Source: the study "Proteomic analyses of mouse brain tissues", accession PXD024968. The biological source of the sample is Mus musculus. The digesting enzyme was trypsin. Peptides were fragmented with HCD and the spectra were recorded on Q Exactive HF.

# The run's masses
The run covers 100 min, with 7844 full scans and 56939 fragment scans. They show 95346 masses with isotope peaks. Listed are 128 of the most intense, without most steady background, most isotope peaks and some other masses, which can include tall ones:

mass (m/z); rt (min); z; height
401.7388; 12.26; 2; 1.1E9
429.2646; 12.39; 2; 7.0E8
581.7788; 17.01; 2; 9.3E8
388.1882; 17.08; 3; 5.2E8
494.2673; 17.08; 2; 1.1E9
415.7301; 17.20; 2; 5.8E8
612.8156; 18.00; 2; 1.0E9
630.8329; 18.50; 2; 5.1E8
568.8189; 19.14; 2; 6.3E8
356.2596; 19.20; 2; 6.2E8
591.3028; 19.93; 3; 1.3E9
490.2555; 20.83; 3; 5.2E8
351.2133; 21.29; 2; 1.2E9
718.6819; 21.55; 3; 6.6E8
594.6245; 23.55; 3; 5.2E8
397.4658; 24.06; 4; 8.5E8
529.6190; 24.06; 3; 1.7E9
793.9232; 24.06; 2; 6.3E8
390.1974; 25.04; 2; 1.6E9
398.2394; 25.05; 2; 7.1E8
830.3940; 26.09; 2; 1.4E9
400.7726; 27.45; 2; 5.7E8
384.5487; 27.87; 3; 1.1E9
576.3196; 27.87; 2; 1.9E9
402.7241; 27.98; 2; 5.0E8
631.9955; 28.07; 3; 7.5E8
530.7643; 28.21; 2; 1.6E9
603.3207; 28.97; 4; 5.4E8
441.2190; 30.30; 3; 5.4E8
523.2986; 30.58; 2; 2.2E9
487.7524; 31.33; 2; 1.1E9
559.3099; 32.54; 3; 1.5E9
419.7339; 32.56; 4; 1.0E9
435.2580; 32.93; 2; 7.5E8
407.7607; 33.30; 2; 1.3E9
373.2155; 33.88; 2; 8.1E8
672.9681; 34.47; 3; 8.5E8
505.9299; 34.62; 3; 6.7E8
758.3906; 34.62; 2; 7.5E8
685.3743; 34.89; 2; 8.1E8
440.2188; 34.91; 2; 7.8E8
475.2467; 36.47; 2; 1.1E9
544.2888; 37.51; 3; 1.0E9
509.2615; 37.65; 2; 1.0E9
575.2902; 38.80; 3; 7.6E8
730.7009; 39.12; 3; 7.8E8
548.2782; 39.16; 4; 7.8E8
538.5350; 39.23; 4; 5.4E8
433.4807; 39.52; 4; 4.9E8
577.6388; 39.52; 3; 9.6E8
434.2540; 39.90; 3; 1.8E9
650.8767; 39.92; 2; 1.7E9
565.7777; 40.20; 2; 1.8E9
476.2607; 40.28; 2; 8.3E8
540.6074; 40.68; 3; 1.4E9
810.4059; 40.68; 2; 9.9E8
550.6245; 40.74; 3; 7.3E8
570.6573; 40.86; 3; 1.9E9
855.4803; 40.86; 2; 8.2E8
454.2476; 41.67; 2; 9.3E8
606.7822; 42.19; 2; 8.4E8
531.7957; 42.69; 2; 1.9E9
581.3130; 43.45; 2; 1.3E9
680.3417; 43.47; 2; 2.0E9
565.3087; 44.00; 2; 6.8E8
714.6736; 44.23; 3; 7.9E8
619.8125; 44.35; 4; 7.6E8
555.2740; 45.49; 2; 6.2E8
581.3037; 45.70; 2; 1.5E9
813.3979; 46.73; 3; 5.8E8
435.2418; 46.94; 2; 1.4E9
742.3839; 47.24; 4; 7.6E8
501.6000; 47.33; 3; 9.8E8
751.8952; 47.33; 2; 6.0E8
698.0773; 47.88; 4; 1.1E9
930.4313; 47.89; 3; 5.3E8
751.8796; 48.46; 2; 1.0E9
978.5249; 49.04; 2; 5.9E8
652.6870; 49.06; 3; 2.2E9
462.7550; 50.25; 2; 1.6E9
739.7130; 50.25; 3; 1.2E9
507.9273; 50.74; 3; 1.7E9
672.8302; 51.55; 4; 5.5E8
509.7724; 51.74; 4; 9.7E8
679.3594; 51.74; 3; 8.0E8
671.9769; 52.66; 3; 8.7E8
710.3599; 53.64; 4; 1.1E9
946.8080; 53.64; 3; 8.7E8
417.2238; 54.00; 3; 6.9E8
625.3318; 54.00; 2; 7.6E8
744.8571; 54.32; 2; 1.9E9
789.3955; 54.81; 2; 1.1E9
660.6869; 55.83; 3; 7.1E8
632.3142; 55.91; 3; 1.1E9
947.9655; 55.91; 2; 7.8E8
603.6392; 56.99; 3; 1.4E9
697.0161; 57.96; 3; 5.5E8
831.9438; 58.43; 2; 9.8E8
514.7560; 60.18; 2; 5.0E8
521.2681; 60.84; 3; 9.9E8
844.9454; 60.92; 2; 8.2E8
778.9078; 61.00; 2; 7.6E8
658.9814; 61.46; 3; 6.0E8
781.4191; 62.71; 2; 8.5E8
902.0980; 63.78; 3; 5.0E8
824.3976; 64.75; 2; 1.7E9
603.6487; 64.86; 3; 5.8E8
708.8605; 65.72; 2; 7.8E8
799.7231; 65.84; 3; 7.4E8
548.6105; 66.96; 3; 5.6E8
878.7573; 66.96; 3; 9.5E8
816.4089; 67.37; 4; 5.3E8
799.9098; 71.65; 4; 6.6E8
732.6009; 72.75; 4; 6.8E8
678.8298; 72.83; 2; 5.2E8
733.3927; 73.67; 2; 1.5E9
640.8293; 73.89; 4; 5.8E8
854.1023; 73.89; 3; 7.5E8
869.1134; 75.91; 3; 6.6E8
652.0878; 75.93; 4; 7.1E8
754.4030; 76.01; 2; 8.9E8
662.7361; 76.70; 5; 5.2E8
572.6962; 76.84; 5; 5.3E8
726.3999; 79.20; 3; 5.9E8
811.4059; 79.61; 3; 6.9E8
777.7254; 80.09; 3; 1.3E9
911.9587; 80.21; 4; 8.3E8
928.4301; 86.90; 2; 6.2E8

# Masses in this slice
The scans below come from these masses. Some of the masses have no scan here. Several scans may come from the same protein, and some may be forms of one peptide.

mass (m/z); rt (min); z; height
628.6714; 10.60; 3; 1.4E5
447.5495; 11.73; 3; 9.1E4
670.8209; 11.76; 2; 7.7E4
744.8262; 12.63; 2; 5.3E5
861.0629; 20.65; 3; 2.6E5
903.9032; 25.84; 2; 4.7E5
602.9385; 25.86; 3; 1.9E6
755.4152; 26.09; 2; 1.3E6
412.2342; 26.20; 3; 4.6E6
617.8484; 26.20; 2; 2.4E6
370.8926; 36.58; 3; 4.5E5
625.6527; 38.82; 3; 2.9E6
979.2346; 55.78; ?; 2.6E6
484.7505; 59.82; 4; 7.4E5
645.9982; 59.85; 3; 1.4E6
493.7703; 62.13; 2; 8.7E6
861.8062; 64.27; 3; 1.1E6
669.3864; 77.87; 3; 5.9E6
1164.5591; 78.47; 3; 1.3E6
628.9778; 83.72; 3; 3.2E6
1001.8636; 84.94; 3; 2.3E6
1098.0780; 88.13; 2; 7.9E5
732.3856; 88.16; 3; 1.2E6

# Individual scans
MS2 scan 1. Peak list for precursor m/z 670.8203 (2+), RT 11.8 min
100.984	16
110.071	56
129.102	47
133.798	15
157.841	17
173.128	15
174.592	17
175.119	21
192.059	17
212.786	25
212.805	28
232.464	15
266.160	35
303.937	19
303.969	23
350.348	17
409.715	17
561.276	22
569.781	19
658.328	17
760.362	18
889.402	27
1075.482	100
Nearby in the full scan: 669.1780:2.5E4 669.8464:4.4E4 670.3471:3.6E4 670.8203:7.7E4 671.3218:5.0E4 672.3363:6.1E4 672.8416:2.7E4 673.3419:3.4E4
Candidate: HKWEQAGEAER
Confidence: 0.90
From: H-2 class I histocompatibility antigen, K-B alpha chain (H2-K1, P01901)
Matched peaks:
- immonium H, 110.071
- y1, 175.119
- b2, 266.160
- y7, 760.362
- y8, 889.402
- y9, 1075.482

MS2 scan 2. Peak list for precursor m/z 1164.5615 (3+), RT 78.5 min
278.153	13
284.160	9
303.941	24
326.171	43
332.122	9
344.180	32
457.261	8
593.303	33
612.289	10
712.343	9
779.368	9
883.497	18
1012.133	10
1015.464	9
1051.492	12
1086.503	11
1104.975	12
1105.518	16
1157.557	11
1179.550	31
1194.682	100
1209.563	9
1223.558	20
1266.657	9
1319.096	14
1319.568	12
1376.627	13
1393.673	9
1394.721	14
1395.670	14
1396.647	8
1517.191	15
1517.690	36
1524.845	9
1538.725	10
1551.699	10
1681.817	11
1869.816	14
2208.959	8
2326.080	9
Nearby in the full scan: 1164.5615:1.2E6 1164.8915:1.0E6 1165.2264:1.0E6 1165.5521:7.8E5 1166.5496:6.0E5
Candidate: LTEIPSVLGEELPAC[Carbamidomethyl]GQHYWETTVADSPAYR as its M+2 isotope
Confidence: 0.90
From: Cardiomyopathy-associated protein 5 (Cmya5, Q70KF4)
Matched peaks:
- PSV internal, 284.160
- b3-18, 326.171
- b3, 344.180
- b4, 457.261
- y5, 593.303
- y7, 779.368
- y19^2, 1104.975
- y11, 1209.563
- y23^2, 1319.096
- y12, 1395.670
- y27^2, 1517.191
- y27^2 iso1, 1517.690
- y19, 2208.959

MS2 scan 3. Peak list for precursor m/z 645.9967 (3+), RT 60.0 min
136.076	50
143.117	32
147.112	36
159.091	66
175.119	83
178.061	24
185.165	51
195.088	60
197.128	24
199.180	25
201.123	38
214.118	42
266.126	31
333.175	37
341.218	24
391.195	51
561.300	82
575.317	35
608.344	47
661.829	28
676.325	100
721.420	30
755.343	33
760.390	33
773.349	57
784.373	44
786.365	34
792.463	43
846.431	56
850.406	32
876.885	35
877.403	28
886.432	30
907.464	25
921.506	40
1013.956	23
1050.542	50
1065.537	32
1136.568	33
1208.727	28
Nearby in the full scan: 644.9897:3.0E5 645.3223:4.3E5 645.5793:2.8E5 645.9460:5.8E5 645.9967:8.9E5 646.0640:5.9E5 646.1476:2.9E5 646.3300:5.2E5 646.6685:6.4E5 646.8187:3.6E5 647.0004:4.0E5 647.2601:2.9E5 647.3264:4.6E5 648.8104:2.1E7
Candidate: GHAYSVTGLEEALFKGEK
Confidence: 0.99
From: Calpain-3 (Capn3, Q64691)
Matched peaks:
- immonium Y, 136.076
- y1, 147.112
- b2, 195.088
- b3, 266.126
- y3, 333.175
- y5, 608.344
- y6, 721.420
- b8-18, 755.343
- b8, 773.349
- y7, 792.463
- b9, 886.432
- y8, 921.506
- y9, 1050.542

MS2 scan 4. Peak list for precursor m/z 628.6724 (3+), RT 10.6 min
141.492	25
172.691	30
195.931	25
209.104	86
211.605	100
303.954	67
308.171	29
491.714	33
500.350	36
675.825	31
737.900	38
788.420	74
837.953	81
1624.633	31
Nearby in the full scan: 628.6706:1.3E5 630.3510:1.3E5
Candidate: AHVTHHSRPEDKVTLR as its M+1 isotope
Confidence: 0.60
From: H-2 class I histocompatibility antigen, K-B alpha chain (H2-K1, P01901), if the peptide is right
Matched peaks:
- b2, 209.104
- b3, 308.171
- y12^2, 737.900
- y13^2, 788.420
- y14^2, 837.953

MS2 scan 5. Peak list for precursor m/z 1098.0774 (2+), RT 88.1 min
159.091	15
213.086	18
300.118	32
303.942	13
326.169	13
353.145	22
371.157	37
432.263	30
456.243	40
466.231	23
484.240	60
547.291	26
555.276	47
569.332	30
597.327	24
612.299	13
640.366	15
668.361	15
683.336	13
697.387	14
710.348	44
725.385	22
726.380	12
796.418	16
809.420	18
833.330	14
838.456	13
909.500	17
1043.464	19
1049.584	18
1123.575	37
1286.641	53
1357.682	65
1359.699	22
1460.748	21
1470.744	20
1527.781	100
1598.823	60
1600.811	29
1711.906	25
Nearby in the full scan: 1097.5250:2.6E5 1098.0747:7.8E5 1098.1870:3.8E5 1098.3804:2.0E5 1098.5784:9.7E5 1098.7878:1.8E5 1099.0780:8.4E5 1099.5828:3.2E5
Candidate: LPDSALAGLAYSNLVYDWVK
Confidence: 0.99
From: Protein-cysteine N-palmitoyltransferase HHAT-like protein (Hhatl, Q9D1G3)
Matched peaks:
- immonium W, 159.091
- PD internal, 213.086
- PDS internal, 300.118
- b3, 326.169
- PDSA internal, 371.157
- y3, 432.263
- a5, 456.243
- b5-18, 466.231
- b5, 484.240
- y4, 547.291
- PDSALA internal, 555.276
- a6, 569.332
- b6, 597.327
- a7, 640.366
- b7, 668.361
- a8, 697.387
- y5, 710.348
- b8, 725.385
- y6, 809.420
- b9, 838.456
- b10, 909.500
- y9, 1123.575
- y10, 1286.641
- y11, 1357.682
- y12, 1470.744
- y13, 1527.781
- y14, 1598.823
- y15, 1711.906

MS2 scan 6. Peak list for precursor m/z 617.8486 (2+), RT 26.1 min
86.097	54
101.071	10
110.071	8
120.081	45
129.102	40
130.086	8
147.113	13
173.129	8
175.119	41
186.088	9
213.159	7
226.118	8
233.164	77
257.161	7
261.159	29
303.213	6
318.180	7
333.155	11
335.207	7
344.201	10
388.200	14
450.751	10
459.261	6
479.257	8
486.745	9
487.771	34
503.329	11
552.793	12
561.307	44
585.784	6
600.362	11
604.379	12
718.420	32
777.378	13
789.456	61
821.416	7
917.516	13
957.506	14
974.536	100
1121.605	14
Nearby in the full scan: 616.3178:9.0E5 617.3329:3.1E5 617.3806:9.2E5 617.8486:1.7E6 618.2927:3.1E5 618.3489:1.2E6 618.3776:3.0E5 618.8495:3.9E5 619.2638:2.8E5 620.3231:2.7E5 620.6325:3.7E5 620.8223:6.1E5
Candidate: IFGQANTSLKR
Confidence: 0.99
From: Long-chain-fatty-acid--CoA ligase 1 (Acsl1, P41216)
Matched peaks:
- immonium L/I, 86.097
- immonium Q, 101.071
- immonium F, 120.081
- y1, 175.119
- GQ internal, 186.088
- a2, 233.164
- b2, 261.159
- y2, 303.213
- b3, 318.180
- FGQ internal, 333.155
- y8-17^2, 450.751
- y8^2, 459.261
- y9-17^2, 479.257
- y9^2, 487.771
- y4, 503.329
- y10-17^2, 552.793
- y10^2, 561.307
- y5, 604.379
- y6, 718.420
- y7, 789.456
- y8, 917.516
- y9-17, 957.506
- y9, 974.536
- y10, 1121.605

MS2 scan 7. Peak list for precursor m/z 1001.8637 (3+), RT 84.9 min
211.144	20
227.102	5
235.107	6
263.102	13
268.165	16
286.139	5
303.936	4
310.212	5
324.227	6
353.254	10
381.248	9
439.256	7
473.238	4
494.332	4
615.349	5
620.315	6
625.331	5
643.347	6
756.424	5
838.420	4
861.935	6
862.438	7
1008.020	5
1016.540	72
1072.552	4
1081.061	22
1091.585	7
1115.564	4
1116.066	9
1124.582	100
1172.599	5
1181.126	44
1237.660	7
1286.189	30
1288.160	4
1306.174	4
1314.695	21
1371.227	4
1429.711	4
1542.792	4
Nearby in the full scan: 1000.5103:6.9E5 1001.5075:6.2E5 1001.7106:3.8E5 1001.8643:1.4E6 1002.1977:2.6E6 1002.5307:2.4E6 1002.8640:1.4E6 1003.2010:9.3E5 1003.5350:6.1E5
Candidate: FDLGPLLSEPLVLYNQNLSNRPSFNR
Confidence: 0.90
From: Myozenin-1 (Myoz1, Q9JK37)
Matched peaks:
- PL internal, 211.144
- EP internal, 227.102
- a2, 235.107
- b2, 263.102
- LGP internal, 268.165
- DLG internal, 286.139
- PLV internal, 310.212
- PLL internal, 324.227
- LGPL internal, 381.248
- EPLV internal, 439.256
- a6, 615.349
- y5, 620.315
- b6-18, 625.331
- b6, 643.347
- b7, 756.424
- y14^2, 861.935
- y14^2 iso1, 862.438
- y17-17^2, 1008.020
- y17^2, 1016.540
- y9-18, 1072.552
- y18^2, 1081.061
- y19-18^2, 1115.564
- y19-17^2, 1116.066
- y19^2, 1124.582
- y20-17^2, 1172.599
- y20^2, 1181.126
- y21^2, 1237.660
- y22^2, 1286.189
- y23-17^2, 1306.174
- y23^2, 1314.695
- y24^2, 1371.227
- y12-17, 1429.711

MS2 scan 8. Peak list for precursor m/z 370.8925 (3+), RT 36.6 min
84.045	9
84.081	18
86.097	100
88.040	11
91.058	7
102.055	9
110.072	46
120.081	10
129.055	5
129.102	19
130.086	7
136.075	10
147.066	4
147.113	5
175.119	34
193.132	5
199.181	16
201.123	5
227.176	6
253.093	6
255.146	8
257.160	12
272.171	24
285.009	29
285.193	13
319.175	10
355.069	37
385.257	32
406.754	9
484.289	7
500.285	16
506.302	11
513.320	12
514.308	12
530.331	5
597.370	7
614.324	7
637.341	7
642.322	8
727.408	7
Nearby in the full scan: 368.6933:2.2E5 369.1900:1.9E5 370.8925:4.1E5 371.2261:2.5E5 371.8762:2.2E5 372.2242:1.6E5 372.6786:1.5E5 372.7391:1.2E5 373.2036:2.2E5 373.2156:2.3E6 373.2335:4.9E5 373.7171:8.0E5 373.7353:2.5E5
Candidate: VDRLIEPLR
Confidence: 0.95
From: Cullin-associated NEDD8-dissociated protein 2 (Cand2, Q6ZQ73)
Matched peaks:
- immonium E-18, 84.045
- immonium L/I, 86.097
- immonium D, 88.040
- immonium E, 102.055
- y1, 175.119
- y3^2, 193.132
- y3, 385.257
- b4, 484.289
- y8^2, 506.302
- b5, 597.370

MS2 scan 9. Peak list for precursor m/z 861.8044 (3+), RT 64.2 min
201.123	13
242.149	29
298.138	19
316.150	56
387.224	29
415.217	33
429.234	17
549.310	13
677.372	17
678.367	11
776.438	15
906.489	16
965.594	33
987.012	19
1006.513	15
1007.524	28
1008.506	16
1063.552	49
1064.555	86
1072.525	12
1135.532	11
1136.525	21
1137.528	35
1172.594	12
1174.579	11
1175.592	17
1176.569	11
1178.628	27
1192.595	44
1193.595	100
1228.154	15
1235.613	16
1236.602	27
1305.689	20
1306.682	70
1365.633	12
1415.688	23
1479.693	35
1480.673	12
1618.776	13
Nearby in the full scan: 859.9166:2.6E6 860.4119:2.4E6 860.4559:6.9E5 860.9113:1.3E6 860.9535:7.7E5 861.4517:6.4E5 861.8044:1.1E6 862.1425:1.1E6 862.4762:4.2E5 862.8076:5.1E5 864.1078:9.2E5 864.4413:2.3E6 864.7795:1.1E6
Candidate: KVNLGVGAYRTDESQPWVLPVVR
Confidence: 0.60
From: Aspartate aminotransferase, cytoplasmic (Got1, P05201), if the peptide is right
Matched peaks:
- y8, 965.594
- y17^2, 987.012
- y21^2, 1178.628
- y22^2, 1228.154
Likely also present: VTDVIEGTEVQFQVR, charge 2, m/z 860.46; its peaks: b2 201.123, b3 316.150, b4 415.217, y4 549.310, y5 677.372, y6 776.438, y9 1063.552, y10 1192.595

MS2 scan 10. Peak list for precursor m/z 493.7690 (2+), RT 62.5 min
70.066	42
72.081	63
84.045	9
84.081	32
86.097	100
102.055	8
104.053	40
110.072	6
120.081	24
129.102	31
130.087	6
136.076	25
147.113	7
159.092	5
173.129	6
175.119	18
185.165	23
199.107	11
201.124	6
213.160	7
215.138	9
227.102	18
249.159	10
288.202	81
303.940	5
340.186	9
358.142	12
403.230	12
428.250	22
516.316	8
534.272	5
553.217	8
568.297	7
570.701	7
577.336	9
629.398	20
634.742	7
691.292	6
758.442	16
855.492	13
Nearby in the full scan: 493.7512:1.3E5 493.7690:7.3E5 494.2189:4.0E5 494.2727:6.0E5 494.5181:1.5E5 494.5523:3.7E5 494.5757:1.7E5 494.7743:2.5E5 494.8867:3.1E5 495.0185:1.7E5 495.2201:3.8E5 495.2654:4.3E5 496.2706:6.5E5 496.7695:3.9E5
Candidate: MPELIDIR
Confidence: 0.99
From: Long-chain-fatty-acid--CoA ligase 1 (Acsl1, P41216)
Matched peaks:
- immonium P, 70.066
- immonium E-18, 84.045
- immonium L/I, 86.097
- immonium E, 102.055
- immonium M, 104.053
- y1, 175.119
- PE-28 internal, 199.107
- PE internal, 227.102
- y2, 288.202
- PEL internal, 340.186
- b3, 358.142
- y3, 403.230
- y7^2, 428.250
- y4, 516.316
- PELID internal, 568.297
- y5, 629.398
- y6, 758.442
- y7, 855.492

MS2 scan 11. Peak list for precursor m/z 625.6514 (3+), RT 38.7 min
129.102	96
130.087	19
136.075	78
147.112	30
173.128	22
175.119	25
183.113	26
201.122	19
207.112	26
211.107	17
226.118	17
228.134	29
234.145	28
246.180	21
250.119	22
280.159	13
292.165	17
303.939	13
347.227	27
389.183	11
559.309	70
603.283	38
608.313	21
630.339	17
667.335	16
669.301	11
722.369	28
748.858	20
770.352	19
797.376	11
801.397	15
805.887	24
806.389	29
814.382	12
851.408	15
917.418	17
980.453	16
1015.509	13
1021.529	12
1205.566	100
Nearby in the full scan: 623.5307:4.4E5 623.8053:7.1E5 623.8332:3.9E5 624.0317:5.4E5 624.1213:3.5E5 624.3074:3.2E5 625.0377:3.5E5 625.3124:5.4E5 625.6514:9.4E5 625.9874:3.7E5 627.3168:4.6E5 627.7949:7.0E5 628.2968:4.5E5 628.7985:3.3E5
Candidate: TVGGSKTSHLDGSSPSEVK as its M+2 isotope
Confidence: 0.60
From: Histone-lysine N-methyltransferase 2A (Kmt2a, P55200), if the peptide is right
Matched peaks:
- y1-18, 129.102
- y1-17, 130.087
- y1, 147.112
- a2, 173.128
- b2-18, 183.113
- b2, 201.122
- y2, 246.180
- y5^2, 280.159
- y5, 559.309
- b17^2, 814.382

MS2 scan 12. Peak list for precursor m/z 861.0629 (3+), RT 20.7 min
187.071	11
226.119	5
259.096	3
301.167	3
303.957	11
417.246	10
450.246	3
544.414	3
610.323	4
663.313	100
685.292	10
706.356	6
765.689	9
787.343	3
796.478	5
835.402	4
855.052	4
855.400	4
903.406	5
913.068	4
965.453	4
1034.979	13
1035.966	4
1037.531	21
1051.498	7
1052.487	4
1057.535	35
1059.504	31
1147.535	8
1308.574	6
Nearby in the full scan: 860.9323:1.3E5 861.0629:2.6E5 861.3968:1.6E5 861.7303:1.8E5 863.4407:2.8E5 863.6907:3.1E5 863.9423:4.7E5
Candidate: GETPQPRPGHTDQESEEQQQFR
Confidence: 0.90
From: Calpain-3 (Capn3, Q64691)
Matched peaks:
- b2, 187.071
- y3, 450.246
- y5, 706.356
- y6, 835.402
- parent-18^3, 855.052
- parent-17^3, 855.400
- y17^2, 1034.979
- y8, 1051.498
- b10, 1057.535
- y19^2, 1147.535
- y10, 1308.574

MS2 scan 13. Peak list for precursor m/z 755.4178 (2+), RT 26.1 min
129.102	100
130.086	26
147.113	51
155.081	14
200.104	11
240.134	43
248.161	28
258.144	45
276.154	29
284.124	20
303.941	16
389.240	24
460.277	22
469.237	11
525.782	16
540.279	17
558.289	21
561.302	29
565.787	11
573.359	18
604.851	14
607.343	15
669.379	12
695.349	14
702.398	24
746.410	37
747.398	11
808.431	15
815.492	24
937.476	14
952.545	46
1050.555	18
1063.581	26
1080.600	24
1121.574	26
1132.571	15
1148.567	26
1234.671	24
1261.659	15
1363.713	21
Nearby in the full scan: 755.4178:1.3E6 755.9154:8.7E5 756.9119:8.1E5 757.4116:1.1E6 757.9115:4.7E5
Candidate: ATEKQHIELALEK
Confidence: 0.99
From: MICOS complex subunit Mic60 (Immt, Q8CAQ8)
Matched peaks:
- y1-18, 129.102
- y1-17, 130.086
- y1, 147.113
- b2-18, 155.081
- y2-18, 258.144
- y2, 276.154
- b3-18, 284.124
- y3, 389.240
- y4, 460.277
- b8^2, 469.237
- b9^2, 525.782
- b5-18, 540.279
- b5, 558.289
- b10^2, 561.302
- y5, 573.359
- y10^2, 604.851
- y11^2, 669.379
- b6, 695.349
- y6, 702.398
- parent-18^2, 746.410
- b7, 808.431
- y7, 815.492
- b8, 937.476
- y8, 952.545
- b9, 1050.555
- y9-17, 1063.581
- y9, 1080.600
- b10, 1121.574
- b11, 1234.671
- b12, 1363.713

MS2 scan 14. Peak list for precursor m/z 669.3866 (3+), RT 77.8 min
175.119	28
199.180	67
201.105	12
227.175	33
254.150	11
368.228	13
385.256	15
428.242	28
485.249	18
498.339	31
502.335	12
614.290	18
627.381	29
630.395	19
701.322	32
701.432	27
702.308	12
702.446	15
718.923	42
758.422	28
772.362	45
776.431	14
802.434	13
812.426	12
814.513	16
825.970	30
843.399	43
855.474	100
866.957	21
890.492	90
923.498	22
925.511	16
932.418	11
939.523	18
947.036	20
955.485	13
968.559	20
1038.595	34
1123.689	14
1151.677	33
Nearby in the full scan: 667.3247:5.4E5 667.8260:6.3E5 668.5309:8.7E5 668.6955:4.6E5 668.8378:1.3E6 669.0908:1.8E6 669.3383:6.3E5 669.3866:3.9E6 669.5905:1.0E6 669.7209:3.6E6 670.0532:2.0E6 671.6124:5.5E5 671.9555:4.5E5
Candidate: LLEVDNRVVLPMELPIR
Confidence: 0.99
From: Cytochrome c oxidase subunit 2 (Mtco2, P00405)
Matched peaks:
- y1, 175.119
- a2, 199.180
- b2, 227.175
- y3-17, 368.228
- y3, 385.256
- y7^2, 428.242
- VDNR internal, 485.249
- y4, 498.339
- y5, 627.381
- y12^2, 718.923
- y6, 758.422
- y13^2, 776.431
- y14^2, 825.970
- y7, 855.474
- y15^2, 890.492
- b8, 939.523
- y16^2, 947.036
- y8, 968.559
- b9, 1038.595
- a10, 1123.689
- b10, 1151.677

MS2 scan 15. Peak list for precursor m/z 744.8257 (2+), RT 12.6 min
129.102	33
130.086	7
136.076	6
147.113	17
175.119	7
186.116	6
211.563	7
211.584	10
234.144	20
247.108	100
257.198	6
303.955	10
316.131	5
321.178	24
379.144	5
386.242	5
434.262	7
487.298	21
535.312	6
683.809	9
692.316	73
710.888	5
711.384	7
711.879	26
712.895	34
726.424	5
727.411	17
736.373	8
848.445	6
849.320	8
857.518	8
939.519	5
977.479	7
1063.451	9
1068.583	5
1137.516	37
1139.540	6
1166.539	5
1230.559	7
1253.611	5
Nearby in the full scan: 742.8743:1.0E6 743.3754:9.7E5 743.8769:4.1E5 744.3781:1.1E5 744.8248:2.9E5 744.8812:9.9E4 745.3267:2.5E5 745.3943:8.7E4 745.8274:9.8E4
Candidate: unidentified

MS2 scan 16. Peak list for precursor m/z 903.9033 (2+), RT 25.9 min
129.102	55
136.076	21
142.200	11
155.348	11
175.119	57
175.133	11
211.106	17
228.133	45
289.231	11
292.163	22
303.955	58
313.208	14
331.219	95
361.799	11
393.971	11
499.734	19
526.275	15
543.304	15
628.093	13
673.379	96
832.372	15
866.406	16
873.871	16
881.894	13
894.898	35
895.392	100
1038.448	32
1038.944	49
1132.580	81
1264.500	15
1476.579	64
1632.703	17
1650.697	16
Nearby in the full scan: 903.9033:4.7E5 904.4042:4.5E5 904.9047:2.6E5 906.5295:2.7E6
Candidate: C[Carbamidomethyl]TSFALESC[Carbamidomethyl]AHPDRR
Confidence: 0.90
From: Protein-cysteine N-palmitoyltransferase HHAT-like protein (Hhatl, Q9D1G3)
Matched peaks:
- y1, 175.119
- y2-18, 313.208
- y2, 331.219
- y8^2, 499.734
- y4-17, 526.275
- y4, 543.304
- parent-18^2, 894.898
- parent-17^2, 895.392
- b11, 1264.500
- b13, 1476.579
- b14, 1632.703

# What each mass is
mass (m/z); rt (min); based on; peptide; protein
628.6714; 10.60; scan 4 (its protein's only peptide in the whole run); AHVTHHSRPEDKVTLR as its M+1 isotope (uncertain); H2-K1, if the peptide is right (rests on one peptide)
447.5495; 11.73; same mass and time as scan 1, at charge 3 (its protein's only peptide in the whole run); HKWEQAGEAER; H2-K1 (rests on one peptide)
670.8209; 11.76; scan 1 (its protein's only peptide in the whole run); HKWEQAGEAER; H2-K1 (rests on one peptide)
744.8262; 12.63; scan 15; unknown; -
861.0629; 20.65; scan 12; GETPQPRPGHTDQESEEQQQFR; Capn3
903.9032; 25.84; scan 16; C[Carbamidomethyl]TSFALESC[Carbamidomethyl]AHPDRR; Hhatl
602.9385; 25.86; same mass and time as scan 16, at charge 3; C[Carbamidomethyl]TSFALESC[Carbamidomethyl]AHPDRR; Hhatl
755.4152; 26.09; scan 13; ATEKQHIELALEK; Immt
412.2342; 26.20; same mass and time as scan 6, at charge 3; IFGQANTSLKR; Acsl1
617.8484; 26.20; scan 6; IFGQANTSLKR; Acsl1
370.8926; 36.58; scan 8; VDRLIEPLR; Cand2
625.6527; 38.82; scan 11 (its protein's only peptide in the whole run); TVGGSKTSHLDGSSPSEVK as its M+2 isotope (uncertain); Kmt2a, if the peptide is right (rests on one peptide)
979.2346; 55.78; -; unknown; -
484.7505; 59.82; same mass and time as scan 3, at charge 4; GHAYSVTGLEEALFKGEK; Capn3
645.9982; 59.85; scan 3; GHAYSVTGLEEALFKGEK; Capn3
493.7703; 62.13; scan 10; MPELIDIR; Acsl1
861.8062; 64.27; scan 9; KVNLGVGAYRTDESQPWVLPVVR (uncertain); Got1, if the peptide is right
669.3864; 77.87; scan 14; LLEVDNRVVLPMELPIR; Mtco2
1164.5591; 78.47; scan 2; LTEIPSVLGEELPAC[Carbamidomethyl]GQHYWETTVADSPAYR as its M+2 isotope; Cmya5
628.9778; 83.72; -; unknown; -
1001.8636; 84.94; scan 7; FDLGPLLSEPLVLYNQNLSNRPSFNR; Myoz1
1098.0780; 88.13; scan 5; LPDSALAGLAYSNLVYDWVK; Hhatl
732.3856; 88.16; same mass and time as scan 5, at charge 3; LPDSALAGLAYSNLVYDWVK; Hhatl

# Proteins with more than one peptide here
- Scans 3 and 12: 2 peptides of Calpain-3 (Capn3, Q64691). These scans cover residues 333-350 and 634-655 of its 821 residues.
- Scans 5 and 16: 2 peptides of Protein-cysteine N-palmitoyltransferase HHAT-like protein (Hhatl, Q9D1G3). These scans cover residues 187-201 and 282-301 of its 503 residues.
- Scans 6 and 10: 2 peptides of Long-chain-fatty-acid--CoA ligase 1 (Acsl1, P41216). These scans cover residues 12-19 and 378-388 of its 699 residues.